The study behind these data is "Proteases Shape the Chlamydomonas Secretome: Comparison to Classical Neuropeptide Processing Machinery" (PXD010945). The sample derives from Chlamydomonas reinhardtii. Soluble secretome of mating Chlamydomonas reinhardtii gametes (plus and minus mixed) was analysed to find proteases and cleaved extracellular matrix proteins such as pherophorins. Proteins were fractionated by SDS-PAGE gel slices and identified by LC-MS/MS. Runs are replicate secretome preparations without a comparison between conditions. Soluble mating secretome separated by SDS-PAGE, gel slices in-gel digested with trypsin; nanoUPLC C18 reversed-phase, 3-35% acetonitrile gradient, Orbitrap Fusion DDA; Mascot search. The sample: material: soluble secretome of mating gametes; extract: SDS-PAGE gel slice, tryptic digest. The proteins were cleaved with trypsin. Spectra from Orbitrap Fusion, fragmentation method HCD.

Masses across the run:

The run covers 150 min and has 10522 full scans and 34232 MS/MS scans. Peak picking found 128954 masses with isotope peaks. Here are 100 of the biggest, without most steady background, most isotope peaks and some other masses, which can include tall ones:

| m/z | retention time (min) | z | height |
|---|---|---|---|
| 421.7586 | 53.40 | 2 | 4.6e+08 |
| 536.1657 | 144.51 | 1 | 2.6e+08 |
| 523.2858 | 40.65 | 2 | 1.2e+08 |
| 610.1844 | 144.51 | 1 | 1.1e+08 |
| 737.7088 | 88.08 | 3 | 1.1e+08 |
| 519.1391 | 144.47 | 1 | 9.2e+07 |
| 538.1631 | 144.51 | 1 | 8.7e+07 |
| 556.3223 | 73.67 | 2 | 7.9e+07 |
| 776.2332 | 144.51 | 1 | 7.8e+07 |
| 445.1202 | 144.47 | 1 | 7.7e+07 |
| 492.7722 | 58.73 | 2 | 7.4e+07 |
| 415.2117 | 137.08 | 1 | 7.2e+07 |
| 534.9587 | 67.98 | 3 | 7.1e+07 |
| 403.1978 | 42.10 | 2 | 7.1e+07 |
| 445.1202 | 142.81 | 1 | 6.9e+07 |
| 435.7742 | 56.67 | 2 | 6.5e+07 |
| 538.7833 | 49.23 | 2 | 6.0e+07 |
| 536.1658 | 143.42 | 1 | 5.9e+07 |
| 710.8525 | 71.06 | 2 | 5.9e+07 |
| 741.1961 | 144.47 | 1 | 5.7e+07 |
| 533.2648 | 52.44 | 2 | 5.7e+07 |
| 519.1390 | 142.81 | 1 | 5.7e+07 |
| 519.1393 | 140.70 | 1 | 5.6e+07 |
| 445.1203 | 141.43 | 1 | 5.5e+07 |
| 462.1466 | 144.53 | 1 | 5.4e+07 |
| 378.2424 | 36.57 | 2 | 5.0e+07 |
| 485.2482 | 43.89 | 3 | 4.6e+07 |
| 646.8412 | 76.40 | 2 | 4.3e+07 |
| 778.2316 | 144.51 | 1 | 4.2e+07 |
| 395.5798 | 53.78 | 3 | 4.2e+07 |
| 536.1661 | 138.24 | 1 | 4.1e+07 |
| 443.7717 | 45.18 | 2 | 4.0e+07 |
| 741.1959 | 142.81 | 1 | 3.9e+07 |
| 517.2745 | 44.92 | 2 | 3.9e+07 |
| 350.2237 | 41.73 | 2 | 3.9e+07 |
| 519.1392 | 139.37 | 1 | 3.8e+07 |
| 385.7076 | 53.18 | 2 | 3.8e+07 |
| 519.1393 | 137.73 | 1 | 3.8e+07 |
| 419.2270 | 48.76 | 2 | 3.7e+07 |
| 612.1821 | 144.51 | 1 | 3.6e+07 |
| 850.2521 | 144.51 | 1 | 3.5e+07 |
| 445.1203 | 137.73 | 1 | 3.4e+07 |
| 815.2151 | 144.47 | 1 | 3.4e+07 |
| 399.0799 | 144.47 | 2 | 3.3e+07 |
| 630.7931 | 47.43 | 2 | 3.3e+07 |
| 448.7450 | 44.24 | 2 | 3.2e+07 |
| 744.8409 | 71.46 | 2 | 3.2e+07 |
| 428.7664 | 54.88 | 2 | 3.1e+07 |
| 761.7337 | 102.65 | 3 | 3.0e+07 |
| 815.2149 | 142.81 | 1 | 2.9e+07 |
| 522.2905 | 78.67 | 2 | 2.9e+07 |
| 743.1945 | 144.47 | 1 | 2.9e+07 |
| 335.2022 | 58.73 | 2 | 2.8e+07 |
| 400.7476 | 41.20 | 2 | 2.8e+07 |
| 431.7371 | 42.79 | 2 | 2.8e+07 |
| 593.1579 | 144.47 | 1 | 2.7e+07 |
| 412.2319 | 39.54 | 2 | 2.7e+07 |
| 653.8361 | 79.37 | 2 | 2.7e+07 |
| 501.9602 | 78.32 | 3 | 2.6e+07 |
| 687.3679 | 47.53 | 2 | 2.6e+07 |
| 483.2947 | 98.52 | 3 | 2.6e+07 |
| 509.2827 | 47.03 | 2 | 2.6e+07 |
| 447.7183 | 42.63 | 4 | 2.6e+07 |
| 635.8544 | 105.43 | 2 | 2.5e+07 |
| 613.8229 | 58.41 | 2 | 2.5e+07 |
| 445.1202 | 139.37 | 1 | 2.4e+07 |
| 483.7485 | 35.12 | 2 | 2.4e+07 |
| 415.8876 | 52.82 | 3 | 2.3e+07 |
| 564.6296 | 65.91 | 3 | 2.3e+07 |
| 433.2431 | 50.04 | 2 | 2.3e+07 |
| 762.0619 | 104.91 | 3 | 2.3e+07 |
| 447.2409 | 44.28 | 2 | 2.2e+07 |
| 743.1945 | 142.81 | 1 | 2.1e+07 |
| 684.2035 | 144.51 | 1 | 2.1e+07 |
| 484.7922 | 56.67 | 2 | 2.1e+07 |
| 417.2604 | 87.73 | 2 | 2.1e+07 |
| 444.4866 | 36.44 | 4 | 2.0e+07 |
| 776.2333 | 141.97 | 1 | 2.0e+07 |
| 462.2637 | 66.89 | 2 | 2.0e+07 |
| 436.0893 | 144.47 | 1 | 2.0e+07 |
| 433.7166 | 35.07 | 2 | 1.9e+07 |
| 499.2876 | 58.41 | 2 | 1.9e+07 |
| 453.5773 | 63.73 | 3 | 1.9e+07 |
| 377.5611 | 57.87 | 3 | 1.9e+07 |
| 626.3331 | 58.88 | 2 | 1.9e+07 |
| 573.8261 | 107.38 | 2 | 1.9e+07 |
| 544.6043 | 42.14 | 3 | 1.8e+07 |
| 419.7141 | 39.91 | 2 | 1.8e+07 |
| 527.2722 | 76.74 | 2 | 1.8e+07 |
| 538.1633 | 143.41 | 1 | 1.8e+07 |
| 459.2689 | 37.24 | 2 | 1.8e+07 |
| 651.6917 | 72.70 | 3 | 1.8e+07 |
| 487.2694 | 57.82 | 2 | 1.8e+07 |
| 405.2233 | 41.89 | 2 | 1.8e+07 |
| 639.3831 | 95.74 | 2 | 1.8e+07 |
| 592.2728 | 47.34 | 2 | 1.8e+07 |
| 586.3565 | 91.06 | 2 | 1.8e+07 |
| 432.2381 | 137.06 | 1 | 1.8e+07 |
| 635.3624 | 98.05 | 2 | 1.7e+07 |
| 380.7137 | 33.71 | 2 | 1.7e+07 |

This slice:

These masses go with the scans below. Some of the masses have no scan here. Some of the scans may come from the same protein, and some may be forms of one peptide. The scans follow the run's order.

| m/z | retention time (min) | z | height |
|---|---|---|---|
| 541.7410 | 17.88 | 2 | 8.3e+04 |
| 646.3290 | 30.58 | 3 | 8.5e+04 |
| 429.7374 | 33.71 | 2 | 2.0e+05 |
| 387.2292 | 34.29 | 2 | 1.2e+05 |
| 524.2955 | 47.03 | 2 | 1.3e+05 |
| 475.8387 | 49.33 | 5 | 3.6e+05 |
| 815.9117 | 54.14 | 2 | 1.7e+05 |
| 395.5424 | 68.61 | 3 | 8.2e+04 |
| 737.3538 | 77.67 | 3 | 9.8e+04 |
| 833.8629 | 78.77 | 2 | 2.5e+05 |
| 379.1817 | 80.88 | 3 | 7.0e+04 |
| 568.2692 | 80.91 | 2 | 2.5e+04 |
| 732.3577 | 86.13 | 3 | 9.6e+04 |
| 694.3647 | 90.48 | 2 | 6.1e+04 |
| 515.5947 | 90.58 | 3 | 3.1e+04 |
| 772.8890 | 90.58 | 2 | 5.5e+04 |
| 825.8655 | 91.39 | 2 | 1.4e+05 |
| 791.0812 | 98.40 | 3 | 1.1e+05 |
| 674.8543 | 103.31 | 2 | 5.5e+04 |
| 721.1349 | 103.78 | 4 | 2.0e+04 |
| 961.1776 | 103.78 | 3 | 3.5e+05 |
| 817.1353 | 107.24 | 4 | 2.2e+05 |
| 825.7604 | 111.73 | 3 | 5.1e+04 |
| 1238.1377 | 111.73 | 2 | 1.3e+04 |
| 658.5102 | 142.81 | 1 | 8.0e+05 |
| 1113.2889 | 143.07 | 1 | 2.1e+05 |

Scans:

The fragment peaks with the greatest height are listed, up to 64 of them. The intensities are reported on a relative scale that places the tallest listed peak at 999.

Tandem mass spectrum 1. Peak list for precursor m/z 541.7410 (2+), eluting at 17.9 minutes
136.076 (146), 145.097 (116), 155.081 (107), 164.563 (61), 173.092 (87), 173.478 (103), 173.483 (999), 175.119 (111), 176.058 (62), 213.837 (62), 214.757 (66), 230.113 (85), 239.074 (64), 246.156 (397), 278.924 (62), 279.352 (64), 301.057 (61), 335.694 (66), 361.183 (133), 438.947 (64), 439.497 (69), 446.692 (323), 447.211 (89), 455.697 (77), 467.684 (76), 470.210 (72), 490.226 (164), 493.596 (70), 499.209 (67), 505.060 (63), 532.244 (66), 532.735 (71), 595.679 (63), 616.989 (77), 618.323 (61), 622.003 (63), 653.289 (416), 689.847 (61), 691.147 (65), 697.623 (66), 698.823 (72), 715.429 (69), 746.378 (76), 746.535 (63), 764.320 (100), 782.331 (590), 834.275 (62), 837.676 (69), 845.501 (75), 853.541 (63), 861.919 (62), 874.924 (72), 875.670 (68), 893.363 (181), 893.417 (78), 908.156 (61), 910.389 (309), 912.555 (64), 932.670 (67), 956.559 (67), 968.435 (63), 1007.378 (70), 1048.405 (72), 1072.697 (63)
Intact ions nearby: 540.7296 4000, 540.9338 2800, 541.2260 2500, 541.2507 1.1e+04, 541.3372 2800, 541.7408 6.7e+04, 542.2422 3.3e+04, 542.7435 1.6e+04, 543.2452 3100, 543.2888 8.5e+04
Hits:
1. ATQEYEDAR	99%
Protein: cysteine desulfurase (CHLRE_12g525650v5, A0A2K3D4F5)
Peak labels:
mz,ion
175.119,y1
246.156,y2
361.183,y3
490.226,y4
653.289,y5
782.331,y6
910.389,y7
455.697,y7^2
173.092,b2
764.320,y6-H2O
893.363,y7-NH3
446.692,y7-H2O^2
155.081,b2-H2O
145.097,a2
532.735,precursor-H2O^2
230.113,internal TQ
136.076,Imm-Y

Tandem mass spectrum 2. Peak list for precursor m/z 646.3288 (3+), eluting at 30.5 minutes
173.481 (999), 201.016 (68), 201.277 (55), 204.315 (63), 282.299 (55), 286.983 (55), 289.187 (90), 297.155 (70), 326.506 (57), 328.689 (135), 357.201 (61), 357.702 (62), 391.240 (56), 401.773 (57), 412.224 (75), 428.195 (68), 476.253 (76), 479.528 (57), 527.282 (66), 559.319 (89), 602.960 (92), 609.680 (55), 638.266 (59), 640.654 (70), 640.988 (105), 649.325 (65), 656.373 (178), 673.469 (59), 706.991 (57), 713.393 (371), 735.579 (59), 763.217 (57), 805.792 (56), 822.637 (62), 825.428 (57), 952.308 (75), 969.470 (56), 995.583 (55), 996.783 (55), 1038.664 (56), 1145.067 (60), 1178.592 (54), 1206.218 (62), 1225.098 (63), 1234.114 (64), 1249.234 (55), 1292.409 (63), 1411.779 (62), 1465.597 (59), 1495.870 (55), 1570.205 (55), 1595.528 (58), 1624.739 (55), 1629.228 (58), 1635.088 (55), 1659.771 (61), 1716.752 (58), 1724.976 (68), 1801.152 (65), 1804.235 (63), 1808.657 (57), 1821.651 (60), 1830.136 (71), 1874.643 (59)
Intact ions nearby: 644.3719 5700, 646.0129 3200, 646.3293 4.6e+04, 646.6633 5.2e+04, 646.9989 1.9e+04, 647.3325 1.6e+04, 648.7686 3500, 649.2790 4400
Hits:
1. LPNKEEGAEQQGPGAAAAAK	60%
Protein: Uncharacterized protein (CHLRE_10g431850v5, A0A2K3D9X6), if the peptide is right
Peak labels:
mz,ion
289.187,y3
559.319,y7
656.373,y8
328.689,y8^2
713.393,y9
357.201,y9^2
640.654,precursor-NH3^3
640.988,precursor-NH3^3 13C

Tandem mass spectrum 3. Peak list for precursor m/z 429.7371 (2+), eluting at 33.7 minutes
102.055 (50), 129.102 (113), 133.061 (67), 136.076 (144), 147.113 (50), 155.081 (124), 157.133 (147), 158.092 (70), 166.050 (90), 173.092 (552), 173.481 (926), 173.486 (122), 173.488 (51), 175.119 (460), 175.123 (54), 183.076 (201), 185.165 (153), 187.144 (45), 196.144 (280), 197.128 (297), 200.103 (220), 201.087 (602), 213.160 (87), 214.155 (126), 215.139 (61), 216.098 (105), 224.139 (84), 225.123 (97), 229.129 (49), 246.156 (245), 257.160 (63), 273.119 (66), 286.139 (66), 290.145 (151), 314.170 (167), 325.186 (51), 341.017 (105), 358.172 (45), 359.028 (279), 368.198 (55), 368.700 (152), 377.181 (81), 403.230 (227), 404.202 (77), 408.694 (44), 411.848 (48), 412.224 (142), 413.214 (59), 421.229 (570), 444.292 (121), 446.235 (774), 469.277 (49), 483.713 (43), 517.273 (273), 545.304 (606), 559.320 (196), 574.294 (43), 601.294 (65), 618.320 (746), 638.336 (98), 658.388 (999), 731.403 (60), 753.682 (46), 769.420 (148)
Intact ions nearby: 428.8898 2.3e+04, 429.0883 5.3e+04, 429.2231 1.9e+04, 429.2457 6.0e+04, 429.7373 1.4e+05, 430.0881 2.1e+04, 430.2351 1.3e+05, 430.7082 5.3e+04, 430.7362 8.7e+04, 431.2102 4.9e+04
Hits:
1. AELVAEAR	99%
Protein: Uncharacterized protein (CHLRE_12g554600v5, A0A2K3D5W9)
Peak labels:
mz,ion
175.119,y1
246.156,y2
446.235,y4
545.304,y5
658.388,y6
201.087,b2
314.170,b3
158.092,y1-NH3
229.129,y2-NH3
358.172,y3-NH3
769.420,y7-H2O
183.076,b2-H2O
173.092,a2
185.165,internal LV-CO
213.160,internal LV
102.055,Imm-E
Probable second peptide in the scan: QLTNLDR (2+, m/z 430.24): y2 290.145, y3 403.230, y4 517.273, y5 618.320, y6 731.403

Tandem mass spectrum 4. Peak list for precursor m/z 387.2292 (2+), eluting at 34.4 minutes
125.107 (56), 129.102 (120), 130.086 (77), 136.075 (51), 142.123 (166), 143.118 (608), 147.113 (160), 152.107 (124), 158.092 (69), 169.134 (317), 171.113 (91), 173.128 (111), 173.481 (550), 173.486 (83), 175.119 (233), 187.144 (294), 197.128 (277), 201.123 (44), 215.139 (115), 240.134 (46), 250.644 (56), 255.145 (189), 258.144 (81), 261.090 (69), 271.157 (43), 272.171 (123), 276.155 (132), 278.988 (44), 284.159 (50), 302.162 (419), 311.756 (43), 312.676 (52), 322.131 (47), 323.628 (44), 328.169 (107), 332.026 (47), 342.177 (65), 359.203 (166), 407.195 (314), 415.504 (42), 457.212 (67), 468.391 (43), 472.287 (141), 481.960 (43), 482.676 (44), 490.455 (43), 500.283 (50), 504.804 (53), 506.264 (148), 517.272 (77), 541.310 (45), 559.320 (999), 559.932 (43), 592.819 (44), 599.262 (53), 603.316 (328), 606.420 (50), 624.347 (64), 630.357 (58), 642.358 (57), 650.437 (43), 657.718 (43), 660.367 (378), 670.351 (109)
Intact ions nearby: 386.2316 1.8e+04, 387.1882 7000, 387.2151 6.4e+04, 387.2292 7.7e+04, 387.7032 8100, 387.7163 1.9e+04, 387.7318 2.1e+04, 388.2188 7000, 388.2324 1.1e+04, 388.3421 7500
Hits:
1. LTSLSPR	99%
Protein: cysteine desulfurase (CHLRE_12g525650v5, A0A2K3D4F5)
Peak labels:
mz,ion
175.119,y1
272.171,y2
359.203,y3
472.287,y4
559.320,y5
660.367,y6
215.139,b2
158.092,y1-NH3
255.145,y2-NH3
342.177,y3-NH3
541.310,y5-H2O
271.157,y5-H2O^2
642.358,y6-H2O
197.128,b2-H2O
284.159,b3-H2O
187.144,a2

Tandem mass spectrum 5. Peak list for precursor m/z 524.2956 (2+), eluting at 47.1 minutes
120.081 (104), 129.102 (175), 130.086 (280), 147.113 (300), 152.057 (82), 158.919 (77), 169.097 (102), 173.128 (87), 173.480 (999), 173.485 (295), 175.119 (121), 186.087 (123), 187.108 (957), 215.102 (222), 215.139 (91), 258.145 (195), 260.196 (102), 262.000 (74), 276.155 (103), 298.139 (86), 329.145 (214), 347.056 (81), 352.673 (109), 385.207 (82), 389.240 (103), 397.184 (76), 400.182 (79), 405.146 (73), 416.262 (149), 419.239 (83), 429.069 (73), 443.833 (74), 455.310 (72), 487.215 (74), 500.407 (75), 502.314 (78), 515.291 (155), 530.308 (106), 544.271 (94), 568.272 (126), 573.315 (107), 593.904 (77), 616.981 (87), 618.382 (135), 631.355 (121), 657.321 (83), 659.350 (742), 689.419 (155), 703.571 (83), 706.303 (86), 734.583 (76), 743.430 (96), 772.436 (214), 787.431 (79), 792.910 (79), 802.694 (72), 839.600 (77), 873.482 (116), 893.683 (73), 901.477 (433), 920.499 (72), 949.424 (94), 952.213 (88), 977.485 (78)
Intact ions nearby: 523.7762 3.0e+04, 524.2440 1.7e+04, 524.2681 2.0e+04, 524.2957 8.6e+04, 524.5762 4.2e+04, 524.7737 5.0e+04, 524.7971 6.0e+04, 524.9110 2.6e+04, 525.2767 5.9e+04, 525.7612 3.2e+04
Hits:
1. RIPYEIEK	98%
Protein: Glutathione S-transferase (CHLRE_01g044700v5, A0A2K3E7M3)
Peak labels:
mz,ion
147.113,y1
276.155,y2
389.240,y3
530.308,b4
659.350,b5
772.436,b6
901.477,b7
129.102,y1-H2O
130.086,y1-NH3
258.145,y2-H2O
502.314,a4
631.355,a5
873.482,a7
515.291,precursor-H2O^2

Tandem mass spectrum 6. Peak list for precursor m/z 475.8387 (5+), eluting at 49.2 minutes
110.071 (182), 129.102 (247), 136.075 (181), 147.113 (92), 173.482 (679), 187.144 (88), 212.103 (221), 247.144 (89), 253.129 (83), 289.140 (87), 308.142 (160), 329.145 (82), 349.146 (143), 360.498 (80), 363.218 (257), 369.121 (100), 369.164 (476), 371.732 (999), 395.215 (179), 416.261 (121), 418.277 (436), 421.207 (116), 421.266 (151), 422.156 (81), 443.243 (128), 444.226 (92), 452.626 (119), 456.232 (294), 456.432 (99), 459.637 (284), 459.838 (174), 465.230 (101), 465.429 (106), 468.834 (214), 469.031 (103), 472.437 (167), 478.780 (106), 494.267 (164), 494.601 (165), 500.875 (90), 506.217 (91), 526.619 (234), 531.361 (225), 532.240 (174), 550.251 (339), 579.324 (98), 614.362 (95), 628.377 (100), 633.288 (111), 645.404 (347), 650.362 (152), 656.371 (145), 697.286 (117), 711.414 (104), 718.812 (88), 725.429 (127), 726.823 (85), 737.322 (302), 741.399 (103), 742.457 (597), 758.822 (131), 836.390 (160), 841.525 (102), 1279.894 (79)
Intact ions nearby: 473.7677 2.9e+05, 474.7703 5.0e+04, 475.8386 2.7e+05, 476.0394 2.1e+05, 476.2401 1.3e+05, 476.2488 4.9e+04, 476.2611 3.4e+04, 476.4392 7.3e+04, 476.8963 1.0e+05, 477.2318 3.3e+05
Hits: unidentified

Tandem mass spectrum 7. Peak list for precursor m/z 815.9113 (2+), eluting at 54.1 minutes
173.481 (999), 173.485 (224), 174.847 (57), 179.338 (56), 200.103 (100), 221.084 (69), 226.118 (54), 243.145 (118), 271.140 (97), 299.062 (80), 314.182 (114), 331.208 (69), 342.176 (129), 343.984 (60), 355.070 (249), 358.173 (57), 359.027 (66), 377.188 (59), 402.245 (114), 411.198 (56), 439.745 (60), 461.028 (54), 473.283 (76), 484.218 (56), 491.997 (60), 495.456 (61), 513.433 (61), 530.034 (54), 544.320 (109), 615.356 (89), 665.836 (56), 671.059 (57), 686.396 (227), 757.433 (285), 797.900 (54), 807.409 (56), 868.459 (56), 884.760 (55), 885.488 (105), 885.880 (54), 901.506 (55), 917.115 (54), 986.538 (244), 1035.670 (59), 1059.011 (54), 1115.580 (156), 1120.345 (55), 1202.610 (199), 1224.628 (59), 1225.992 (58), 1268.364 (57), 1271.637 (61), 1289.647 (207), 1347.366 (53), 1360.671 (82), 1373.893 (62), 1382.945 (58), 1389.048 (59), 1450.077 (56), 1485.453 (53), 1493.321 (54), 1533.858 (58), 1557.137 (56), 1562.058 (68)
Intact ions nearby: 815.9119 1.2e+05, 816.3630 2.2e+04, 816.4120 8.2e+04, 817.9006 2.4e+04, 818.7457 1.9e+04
Hits:
1. GAAAASSETQAAAAAAGVR	99%
Protein: Uncharacterized protein (CHLRE_12g554600v5, A0A2K3D5W9)
Peak labels:
mz,ion
331.208,y3
402.245,y4
473.283,y5
544.320,y6
615.356,y7
686.396,y8
757.433,y9
885.488,y10
986.538,y11
1115.580,y12
1202.610,y13
1289.647,y14
1360.671,y15
200.103,b3
271.140,b4
342.176,b5
314.182,y3-NH3
868.459,y10-NH3
1271.637,y14-H2O
411.198,b6-H2O
243.145,a4

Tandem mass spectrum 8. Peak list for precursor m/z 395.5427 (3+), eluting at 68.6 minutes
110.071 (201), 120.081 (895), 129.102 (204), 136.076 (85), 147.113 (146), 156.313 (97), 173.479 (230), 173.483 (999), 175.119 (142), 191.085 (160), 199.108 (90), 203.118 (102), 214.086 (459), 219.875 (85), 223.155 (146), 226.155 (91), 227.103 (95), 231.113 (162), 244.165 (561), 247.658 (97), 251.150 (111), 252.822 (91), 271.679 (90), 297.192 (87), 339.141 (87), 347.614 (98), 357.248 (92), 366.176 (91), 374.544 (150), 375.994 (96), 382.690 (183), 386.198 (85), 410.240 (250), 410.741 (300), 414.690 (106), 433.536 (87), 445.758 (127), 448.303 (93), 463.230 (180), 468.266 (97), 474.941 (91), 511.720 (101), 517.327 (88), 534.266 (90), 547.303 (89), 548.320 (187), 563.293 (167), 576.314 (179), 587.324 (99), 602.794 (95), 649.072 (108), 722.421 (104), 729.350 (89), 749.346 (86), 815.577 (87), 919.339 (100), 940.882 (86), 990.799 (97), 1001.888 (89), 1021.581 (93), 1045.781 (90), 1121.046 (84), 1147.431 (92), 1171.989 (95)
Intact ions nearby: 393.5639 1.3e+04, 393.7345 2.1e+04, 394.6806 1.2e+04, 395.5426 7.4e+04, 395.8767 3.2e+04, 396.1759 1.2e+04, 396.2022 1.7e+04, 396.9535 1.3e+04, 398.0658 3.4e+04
Hits:
1. FM(+15.99)APEVHIPK	99%
Protein: Clathrin adaptor alpha/beta/gamma-adaptin appendage Ig-like subdomain domain-containing protein (CHLRE_12g488850v5, A0A2K3D282)
Peak labels:
mz,ion
147.113,y1
244.165,y2
357.248,y3
247.658,y4^2
297.192,y5^2
722.421,y6
410.240,y7^2
445.758,y8^2
414.690,b7^2
129.102,y1-H2O
226.155,y2-H2O
231.113,b2-CH4SO
366.176,internal EVH
463.230,internal PEVH
576.314,internal PEVHI
110.071,Imm-H
120.081,Imm-F

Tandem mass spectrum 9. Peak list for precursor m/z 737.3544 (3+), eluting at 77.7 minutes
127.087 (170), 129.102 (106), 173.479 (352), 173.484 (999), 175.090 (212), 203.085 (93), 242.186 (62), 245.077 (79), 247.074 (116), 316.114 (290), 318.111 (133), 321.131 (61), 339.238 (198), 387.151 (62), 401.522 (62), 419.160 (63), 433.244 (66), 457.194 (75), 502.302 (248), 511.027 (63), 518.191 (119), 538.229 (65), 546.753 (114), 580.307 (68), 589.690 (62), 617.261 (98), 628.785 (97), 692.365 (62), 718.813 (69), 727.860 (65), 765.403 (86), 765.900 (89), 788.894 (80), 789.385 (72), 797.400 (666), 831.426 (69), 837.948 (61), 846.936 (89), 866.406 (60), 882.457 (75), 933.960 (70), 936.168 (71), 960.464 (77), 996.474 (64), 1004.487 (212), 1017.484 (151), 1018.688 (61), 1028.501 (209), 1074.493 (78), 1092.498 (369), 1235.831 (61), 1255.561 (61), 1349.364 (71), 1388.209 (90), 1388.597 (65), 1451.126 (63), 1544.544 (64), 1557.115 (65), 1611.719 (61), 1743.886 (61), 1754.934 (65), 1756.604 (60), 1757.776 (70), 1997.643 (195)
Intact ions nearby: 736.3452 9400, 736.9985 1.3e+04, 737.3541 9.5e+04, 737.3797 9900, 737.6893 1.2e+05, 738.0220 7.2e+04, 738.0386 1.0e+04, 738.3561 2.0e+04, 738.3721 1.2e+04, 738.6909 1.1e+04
Hits:
1. AMDEAVPLKYPETLNESM(+15.99)R	99%
Protein: Uncharacterized protein (CHLRE_12g484200v5, A8JHU6)
Peak labels:
mz,ion
538.229,y4
866.406,y7
1092.498,y9
546.753,y9^2
1255.561,y10
797.400,y13^2
846.936,y14^2
882.457,y15^2
1004.487,y17^2
203.085,b2
318.111,b3
518.191,b5
617.261,b6
1028.501,y9-CH4SO
1074.493,y9-H2O
765.403,y13-CH4SO^2
788.894,y13-NH3^2
175.090,a2
316.114,internal DEA
339.238,internal PLK
502.302,internal PLKY
765.900,y13-CH4SO^2 13C

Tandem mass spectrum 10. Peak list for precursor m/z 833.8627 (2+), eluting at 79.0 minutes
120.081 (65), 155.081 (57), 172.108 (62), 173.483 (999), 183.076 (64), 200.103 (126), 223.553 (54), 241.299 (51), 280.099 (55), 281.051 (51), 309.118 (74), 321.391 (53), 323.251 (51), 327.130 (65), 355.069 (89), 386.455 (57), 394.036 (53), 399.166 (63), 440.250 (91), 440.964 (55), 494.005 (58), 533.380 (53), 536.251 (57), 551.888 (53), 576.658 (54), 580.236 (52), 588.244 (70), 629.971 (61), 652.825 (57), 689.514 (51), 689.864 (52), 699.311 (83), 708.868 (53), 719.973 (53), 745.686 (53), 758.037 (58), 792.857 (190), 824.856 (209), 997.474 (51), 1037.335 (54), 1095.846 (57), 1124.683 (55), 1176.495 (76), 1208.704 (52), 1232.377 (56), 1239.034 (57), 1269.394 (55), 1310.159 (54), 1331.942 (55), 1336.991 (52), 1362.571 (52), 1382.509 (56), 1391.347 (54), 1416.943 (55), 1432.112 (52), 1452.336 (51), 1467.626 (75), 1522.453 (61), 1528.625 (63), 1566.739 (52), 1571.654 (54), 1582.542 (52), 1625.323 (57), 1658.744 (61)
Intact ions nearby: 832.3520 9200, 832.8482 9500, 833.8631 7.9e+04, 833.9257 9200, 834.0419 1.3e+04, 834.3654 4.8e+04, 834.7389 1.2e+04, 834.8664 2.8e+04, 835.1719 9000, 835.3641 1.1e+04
Hits:
1. QAGSFDFNTYM(+15.99)VDR	90%
Protein: Uncharacterized protein (CHLRE_12g484200v5, A8JHU6)
Peak labels:
mz,ion
536.251,y4
699.311,y5
1176.495,y9
1467.626,y12
200.103,b2
997.474,y8-CH4SO
580.236,y9-NH3^2
183.076,b2-NH3
327.130,b4-NH3
588.244,b6-H2O
172.108,a2
824.856,precursor-H2O^2
120.081,Imm-F

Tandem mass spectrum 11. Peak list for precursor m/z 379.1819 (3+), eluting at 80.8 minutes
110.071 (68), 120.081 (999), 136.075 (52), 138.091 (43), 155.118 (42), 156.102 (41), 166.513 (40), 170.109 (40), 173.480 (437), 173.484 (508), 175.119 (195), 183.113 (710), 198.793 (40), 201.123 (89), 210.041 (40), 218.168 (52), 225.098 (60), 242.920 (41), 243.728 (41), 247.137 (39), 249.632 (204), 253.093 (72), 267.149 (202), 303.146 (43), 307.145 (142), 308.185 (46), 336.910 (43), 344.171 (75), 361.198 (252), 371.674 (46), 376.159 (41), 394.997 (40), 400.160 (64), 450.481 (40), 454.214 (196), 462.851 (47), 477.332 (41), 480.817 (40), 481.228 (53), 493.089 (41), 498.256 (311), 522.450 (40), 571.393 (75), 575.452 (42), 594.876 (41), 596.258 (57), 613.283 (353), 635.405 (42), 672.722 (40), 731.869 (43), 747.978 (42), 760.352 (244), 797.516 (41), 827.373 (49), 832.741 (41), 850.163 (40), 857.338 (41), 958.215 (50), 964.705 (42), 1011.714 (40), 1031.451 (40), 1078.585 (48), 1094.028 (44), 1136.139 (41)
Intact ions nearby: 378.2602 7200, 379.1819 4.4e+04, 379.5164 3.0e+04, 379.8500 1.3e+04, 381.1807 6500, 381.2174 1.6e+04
Hits:
1. EVFFDHWR	99%
Protein: Clathrin adaptor alpha/beta/gamma-adaptin appendage Ig-like subdomain domain-containing protein (CHLRE_12g488850v5, A0A2K3D282)
Peak labels:
mz,ion
175.119,y1
361.198,y2
498.256,y3
249.632,y3^2
613.283,y4
307.145,y4^2
760.352,y5
454.214,y6^2
303.146,y6^3
344.171,y2-NH3
481.228,y3-NH3
596.258,y4-NH3
371.674,y5-H2O^2
201.123,a2
225.098,internal DH-CO
253.093,internal DH
400.160,internal FDH
110.071,Imm-H
120.081,Imm-F

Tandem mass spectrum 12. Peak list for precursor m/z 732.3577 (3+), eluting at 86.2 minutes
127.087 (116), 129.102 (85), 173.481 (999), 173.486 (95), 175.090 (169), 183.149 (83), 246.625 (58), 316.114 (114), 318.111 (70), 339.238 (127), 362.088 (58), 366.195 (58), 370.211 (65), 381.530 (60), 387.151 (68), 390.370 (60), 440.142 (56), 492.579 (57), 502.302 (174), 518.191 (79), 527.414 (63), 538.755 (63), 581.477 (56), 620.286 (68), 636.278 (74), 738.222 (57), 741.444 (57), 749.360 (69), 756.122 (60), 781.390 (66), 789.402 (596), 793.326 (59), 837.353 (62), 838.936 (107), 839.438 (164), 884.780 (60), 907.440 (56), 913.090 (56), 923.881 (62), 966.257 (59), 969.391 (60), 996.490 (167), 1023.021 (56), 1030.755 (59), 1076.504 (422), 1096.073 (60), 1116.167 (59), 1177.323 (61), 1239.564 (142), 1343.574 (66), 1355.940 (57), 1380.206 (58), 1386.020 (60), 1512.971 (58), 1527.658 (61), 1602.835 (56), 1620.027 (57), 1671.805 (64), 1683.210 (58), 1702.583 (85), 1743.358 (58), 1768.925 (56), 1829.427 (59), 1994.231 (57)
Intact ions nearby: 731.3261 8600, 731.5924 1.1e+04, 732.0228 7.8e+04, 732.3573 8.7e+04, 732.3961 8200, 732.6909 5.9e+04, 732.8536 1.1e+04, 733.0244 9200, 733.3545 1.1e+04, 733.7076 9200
Hits:
1. AMDEAVPLKYPETLNESMR selected as M+1	90%
Protein: Uncharacterized protein (CHLRE_12g484200v5, A8JHU6)
Peak labels:
mz,ion
636.278,y5
749.360,y6
1076.504,y9
538.755,y9^2
1239.564,y10
620.286,y10^2
789.402,y13^2
838.936,y14^2
996.490,y17^2
318.111,b3
518.191,b5
175.090,a2
316.114,internal DEA
339.238,internal PLK
502.302,internal PLKY
839.438,y14^2 13C

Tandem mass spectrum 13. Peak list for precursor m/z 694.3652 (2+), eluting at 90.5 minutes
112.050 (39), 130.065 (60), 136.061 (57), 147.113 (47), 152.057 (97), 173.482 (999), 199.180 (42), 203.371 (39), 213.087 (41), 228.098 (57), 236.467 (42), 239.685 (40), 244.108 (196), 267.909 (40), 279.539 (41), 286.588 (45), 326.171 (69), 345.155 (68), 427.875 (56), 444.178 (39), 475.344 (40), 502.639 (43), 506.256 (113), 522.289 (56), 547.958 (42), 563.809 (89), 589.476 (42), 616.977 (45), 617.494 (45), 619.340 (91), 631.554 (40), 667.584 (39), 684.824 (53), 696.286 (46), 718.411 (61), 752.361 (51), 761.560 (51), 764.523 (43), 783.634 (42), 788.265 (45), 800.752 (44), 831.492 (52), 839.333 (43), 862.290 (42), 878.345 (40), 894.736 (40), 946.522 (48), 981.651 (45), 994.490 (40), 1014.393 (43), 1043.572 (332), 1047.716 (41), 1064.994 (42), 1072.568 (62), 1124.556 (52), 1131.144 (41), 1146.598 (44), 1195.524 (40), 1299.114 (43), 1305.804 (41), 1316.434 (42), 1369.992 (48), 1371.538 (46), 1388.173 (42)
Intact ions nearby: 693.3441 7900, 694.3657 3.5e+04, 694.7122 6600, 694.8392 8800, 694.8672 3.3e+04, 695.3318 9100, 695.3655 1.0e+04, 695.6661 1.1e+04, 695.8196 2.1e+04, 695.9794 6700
Hits:
1. GWTPDLVLASNSK	99%
Protein: Uncharacterized protein (CHLRE_10g431850v5, A0A2K3D9X6)
Peak labels:
mz,ion
147.113,y1
506.256,y5
619.340,y6
718.411,y7
831.492,y8
946.522,y9
1043.572,y10
522.289,y10^2
244.108,b2
345.155,b3
563.809,y11-H2O^2
326.171,internal PDL

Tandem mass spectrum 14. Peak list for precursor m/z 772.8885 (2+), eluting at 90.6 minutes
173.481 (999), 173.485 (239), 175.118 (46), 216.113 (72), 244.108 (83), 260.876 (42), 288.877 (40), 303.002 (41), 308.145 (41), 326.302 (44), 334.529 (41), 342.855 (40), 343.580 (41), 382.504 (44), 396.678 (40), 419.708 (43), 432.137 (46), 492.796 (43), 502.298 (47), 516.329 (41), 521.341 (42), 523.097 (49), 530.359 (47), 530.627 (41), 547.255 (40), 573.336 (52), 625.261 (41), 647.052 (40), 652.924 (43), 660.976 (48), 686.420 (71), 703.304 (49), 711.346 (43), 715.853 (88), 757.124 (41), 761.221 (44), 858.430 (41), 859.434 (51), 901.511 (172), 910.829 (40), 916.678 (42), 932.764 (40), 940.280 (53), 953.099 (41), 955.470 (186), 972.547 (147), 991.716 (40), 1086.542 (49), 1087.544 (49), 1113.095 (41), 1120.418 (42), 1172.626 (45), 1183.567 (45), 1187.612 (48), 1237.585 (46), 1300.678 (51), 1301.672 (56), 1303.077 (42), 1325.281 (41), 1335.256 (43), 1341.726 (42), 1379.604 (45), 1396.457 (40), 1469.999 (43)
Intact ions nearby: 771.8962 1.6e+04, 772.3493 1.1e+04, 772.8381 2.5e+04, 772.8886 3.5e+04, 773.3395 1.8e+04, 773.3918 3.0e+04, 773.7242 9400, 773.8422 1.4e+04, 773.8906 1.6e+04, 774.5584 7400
Hits:
1. GWEEAASQLAGQAVK	99%
Protein: Uncharacterized protein (CHLRE_10g431850v5, A0A2K3D9X6)
Peak labels:
mz,ion
502.298,y5
573.336,y6
686.420,y7
901.511,y9
972.547,y10
1172.626,y12
1301.672,y13
244.108,b2
216.113,a2

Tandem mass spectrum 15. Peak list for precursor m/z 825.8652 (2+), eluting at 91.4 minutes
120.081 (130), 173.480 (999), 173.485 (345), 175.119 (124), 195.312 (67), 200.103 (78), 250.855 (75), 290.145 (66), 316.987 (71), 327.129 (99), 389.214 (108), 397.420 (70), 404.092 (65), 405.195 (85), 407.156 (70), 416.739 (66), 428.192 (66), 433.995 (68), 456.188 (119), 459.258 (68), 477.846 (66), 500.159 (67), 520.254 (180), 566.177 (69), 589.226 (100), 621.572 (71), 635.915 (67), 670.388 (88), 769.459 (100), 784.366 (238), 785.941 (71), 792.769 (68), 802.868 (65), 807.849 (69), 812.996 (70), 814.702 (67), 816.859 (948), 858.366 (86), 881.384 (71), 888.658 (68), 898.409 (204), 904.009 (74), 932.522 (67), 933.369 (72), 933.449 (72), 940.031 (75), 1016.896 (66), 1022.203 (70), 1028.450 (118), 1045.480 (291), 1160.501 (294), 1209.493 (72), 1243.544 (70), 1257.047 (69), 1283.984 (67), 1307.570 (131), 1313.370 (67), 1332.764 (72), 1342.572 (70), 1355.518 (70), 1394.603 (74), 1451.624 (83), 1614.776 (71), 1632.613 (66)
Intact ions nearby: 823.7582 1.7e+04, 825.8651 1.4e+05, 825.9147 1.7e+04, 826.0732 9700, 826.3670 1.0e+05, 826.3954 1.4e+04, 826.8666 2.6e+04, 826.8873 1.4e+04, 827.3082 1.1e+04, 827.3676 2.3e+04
Compared with scan 10, this peptide measures about 16.00 Da lighter. Shared peaks include that scan's b2. Shifted by that mass: scan 10's y4 to 520.254, y9 to 1160.501, y12 to 1451.624.
Hits:
1. QAGSFDFNTYMVDR	99%
Protein: Uncharacterized protein (CHLRE_12g484200v5, A8JHU6)
Peak labels:
mz,ion
175.119,y1
290.145,y2
389.214,y3
520.254,y4
784.366,y6
898.409,y7
1045.480,y8
1160.501,y9
1307.570,y10
1394.603,y11
1451.624,y12
200.103,b2
881.384,y7-NH3
1028.450,y8-NH3
327.129,b4-NH3
589.226,b6-NH3
816.859,precursor-H2O^2
407.156,internal GSFD
120.081,Imm-F

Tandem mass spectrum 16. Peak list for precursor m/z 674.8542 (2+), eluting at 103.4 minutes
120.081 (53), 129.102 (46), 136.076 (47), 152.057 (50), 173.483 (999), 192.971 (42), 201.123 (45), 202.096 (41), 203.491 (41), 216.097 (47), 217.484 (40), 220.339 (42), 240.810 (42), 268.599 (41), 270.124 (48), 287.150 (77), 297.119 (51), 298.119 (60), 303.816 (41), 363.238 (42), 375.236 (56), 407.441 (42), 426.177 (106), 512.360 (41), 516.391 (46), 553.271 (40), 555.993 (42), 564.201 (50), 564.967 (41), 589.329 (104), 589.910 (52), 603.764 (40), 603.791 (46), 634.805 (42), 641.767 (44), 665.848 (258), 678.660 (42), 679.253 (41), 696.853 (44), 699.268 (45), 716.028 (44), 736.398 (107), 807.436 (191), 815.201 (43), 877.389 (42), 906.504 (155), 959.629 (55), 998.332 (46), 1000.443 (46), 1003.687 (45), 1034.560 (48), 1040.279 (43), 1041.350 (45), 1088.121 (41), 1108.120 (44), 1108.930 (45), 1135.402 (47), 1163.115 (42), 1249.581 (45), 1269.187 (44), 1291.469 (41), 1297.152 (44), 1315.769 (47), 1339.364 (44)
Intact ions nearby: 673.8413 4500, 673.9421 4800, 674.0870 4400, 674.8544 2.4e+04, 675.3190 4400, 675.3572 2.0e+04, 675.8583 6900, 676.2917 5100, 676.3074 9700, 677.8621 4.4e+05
Hits:
1. QWQVAFVDLSR	99%
Protein: Uncharacterized protein (CHLRE_12g554600v5, A0A2K3D5W9)
Peak labels:
mz,ion
375.236,y3
589.329,y5
736.398,y6
807.436,y7
906.504,y8
1034.560,y9
298.119,b2-NH3
426.177,b3-NH3
287.150,a2
665.848,precursor-H2O^2
120.081,Imm-F

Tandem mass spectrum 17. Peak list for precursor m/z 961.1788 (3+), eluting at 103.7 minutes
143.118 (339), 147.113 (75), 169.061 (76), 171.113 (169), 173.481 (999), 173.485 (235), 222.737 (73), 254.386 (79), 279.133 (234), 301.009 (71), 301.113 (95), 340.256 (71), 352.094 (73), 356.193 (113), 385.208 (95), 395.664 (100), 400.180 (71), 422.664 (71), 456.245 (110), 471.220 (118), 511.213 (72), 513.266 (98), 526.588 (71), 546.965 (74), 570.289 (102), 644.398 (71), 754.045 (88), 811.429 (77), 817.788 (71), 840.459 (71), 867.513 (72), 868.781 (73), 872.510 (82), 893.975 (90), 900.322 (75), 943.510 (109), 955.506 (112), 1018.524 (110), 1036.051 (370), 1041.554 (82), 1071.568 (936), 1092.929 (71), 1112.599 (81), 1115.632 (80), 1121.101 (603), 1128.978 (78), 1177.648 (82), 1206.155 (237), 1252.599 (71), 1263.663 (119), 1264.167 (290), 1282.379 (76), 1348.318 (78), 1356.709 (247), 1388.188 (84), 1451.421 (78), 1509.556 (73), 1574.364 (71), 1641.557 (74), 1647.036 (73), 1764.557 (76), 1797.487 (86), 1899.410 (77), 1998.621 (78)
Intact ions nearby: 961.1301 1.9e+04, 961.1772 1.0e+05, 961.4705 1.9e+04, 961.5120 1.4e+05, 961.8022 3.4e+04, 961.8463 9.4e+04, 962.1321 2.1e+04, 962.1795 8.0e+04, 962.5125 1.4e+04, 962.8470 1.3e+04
Hits:
1. AVGQDGLVAGQVVDIQSEDKEVGLDVLK	90%
Protein: Uncharacterized protein (CHLRE_12g484200v5, A8JHU6)
Peak labels:
mz,ion
147.113,y1
644.398,y6
872.510,y8
1115.632,y10
893.975,y16^2
943.510,y17^2
1036.051,y19^2
1071.568,y20^2
1121.101,y21^2
1177.648,y22^2
1206.155,y23^2
1263.663,y24^2
171.113,b2
356.193,b4
471.220,b5
811.429,b9
1112.599,y21-NH3^2
511.213,b6-NH3
143.118,a2
955.506,precursor-NH3^3
301.113,internal GQD
385.208,internal DGLV
400.180,internal VGQD
456.245,internal VDIQ
1264.167,y24^2 13C

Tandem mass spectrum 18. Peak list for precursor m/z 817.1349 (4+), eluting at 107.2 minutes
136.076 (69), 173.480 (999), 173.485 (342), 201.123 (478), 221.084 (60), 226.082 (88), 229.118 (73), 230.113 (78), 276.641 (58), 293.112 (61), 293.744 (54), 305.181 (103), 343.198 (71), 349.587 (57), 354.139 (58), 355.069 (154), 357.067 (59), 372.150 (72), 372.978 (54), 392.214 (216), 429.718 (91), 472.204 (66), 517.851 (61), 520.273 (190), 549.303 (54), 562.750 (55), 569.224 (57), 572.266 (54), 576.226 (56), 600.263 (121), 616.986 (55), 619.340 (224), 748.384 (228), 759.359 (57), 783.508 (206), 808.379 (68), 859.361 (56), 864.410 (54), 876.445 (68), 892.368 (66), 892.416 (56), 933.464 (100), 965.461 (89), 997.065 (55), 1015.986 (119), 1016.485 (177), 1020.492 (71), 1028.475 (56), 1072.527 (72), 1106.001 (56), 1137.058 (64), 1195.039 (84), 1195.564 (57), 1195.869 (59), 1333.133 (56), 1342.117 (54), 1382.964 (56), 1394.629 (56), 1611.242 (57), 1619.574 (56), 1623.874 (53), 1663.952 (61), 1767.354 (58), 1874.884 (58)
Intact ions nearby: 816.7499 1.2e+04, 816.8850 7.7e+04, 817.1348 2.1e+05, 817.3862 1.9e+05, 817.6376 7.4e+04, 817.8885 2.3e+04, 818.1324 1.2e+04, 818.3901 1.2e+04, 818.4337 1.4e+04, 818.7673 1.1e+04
Hits: not identified
A peptide near this m/z would explain some peaks: DIENQYETQITQIEHEVSSSGQEVQSSAK (4+, m/z 816.88): b2 229.118, y3 305.181, y4 392.214, b4 472.204, y5 520.273, b5 600.263, y6 619.340, y7 748.384, y8 876.445, b7 892.368, y9 933.464, y10 1020.492

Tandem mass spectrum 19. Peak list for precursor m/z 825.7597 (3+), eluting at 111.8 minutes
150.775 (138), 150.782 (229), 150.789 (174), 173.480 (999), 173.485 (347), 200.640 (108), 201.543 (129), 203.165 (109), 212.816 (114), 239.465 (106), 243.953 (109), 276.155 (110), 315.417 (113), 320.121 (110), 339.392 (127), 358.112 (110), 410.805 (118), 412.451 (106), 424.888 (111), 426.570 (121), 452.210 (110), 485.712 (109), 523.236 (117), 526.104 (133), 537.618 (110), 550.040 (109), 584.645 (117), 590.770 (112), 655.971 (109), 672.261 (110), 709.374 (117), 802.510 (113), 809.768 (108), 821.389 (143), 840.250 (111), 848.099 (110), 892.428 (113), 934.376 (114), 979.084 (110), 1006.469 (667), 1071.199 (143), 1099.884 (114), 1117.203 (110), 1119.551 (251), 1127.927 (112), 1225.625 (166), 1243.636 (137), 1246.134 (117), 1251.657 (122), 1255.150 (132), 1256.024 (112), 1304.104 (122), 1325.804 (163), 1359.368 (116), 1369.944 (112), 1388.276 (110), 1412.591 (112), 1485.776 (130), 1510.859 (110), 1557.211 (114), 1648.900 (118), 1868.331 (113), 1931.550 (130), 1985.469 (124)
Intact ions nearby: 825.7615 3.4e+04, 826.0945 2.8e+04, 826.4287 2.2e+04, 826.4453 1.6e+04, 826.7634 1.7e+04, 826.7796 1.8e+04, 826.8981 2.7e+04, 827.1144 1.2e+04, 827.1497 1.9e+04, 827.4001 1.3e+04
Hits:
1. TAALLEASVVC(+57.02)GAILGGADESTIEK	90%
Protein: Uncharacterized protein (CHLRE_12g484200v5, A8JHU6)
Peak labels:
mz,ion
276.155,y2
821.389,y7
892.428,y8
1006.469,y10
1119.551,y11
1243.636,b13
1225.625,b13-H2O

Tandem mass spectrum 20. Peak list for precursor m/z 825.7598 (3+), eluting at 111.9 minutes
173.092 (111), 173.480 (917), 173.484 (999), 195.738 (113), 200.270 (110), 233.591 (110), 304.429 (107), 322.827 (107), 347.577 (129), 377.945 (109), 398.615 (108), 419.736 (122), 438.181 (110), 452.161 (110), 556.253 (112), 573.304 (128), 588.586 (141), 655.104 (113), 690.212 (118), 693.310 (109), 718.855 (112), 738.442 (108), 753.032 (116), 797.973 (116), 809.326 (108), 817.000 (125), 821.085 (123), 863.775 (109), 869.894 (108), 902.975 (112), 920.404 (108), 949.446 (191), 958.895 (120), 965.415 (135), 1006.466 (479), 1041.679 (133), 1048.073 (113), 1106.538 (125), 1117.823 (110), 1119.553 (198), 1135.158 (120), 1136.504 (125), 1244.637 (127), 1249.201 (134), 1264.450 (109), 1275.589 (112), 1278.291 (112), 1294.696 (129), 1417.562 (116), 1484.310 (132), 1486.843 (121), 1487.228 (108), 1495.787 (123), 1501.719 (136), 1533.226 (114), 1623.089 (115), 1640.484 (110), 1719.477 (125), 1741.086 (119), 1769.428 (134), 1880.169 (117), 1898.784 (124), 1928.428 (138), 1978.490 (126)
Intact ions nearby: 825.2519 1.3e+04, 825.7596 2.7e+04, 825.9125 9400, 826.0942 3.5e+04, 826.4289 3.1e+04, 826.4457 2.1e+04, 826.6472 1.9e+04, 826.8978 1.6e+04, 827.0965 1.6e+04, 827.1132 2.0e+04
Hits:
1. TAALLEASVVC(+57.02)GAILGGADESTIEK	60%
Protein: Uncharacterized protein (CHLRE_12g484200v5, A8JHU6), if the peptide is right
Peak labels:
mz,ion
949.446,y9
1006.466,y10
1119.553,y11
173.092,b2

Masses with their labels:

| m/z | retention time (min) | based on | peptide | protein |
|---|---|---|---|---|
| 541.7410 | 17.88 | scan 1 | ATQEYEDAR | cysteine desulfurase (A0A2K3D4F5) |
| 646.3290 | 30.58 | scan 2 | LPNKEEGAEQQGPGAAAAAK (uncertain) | Uncharacterized protein (A0A2K3D9X6), if the peptide is right |
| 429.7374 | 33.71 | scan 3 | AELVAEAR | Uncharacterized protein (A0A2K3D5W9) |
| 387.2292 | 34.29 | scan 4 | LTSLSPR | cysteine desulfurase (A0A2K3D4F5) |
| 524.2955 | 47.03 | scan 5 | RIPYEIEK | Glutathione S-transferase (A0A2K3E7M3) |
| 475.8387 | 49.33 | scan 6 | unknown | - |
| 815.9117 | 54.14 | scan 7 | GAAAASSETQAAAAAAGVR | Uncharacterized protein (A0A2K3D5W9) |
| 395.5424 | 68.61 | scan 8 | FM(+15.99)APEVHIPK | Clathrin adaptor alpha/beta/gamma-adaptin appendage Ig-like subdomain domain-containing protein (A0A2K3D282) |
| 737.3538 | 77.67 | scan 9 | AMDEAVPLKYPETLNESM(+15.99)R | Uncharacterized protein (A8JHU6) |
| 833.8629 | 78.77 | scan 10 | QAGSFDFNTYM(+15.99)VDR | Uncharacterized protein (A8JHU6) |
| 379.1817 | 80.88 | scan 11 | EVFFDHWR | Clathrin adaptor alpha/beta/gamma-adaptin appendage Ig-like subdomain domain-containing protein (A0A2K3D282) |
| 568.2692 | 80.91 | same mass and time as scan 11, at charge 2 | EVFFDHWR | Clathrin adaptor alpha/beta/gamma-adaptin appendage Ig-like subdomain domain-containing protein (A0A2K3D282) |
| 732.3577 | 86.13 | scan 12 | AMDEAVPLKYPETLNESMR selected as M+1 | Uncharacterized protein (A8JHU6) |
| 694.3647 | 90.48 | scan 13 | GWTPDLVLASNSK | Uncharacterized protein (A0A2K3D9X6) |
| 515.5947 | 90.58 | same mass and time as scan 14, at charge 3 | GWEEAASQLAGQAVK | Uncharacterized protein (A0A2K3D9X6) |
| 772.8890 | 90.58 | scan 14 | GWEEAASQLAGQAVK | Uncharacterized protein (A0A2K3D9X6) |
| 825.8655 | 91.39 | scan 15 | QAGSFDFNTYMVDR | Uncharacterized protein (A8JHU6) |
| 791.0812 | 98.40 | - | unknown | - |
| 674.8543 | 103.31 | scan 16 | QWQVAFVDLSR | Uncharacterized protein (A0A2K3D5W9) |
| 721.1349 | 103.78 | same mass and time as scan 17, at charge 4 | AVGQDGLVAGQVVDIQSEDKEVGLDVLK | Uncharacterized protein (A8JHU6) |
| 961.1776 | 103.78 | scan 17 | AVGQDGLVAGQVVDIQSEDKEVGLDVLK | Uncharacterized protein (A8JHU6) |
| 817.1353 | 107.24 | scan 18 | unknown | - |
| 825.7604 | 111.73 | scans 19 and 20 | TAALLEASVVC(+57.02)GAILGGADESTIEK | Uncharacterized protein (A8JHU6) |
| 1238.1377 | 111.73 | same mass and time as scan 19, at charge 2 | TAALLEASVVC(+57.02)GAILGGADESTIEK | Uncharacterized protein (A8JHU6) |
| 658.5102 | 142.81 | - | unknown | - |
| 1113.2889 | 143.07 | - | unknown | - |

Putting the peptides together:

- Scans 1 and 4: 2 peptides of cysteine desulfurase (CHLRE_12g525650v5, A0A2K3D4F5). These scans cover residues 114-122 and 366-372 of its 470 residues.
- Scans 3, 7 and 16: 3 peptides of Uncharacterized protein (CHLRE_12g554600v5, A0A2K3D5W9). These scans cover residues 207-217, 319-337 and 352-359 of its 360 residues.
- Scans 8 and 11: 2 peptides of Clathrin adaptor alpha/beta/gamma-adaptin appendage Ig-like subdomain domain-containing protein (CHLRE_12g488850v5, A0A2K3D282). These scans cover residues 1035-1052 of its 1162 residues.
- Scans 9, 10, 12, 15, 17 and 19: 4 peptides of Uncharacterized protein (CHLRE_12g484200v5, A8JHU6). These scans cover residues 49-62, 69-87, 197-224 and 231-255 of its 345 residues. Scan 20 may belong here too.
- Scans 13 and 14: 2 peptides of Uncharacterized protein (CHLRE_10g431850v5, A0A2K3D9X6). These scans cover residues 27-39 and 104-118 of its 176 residues. Scan 2 may belong here too.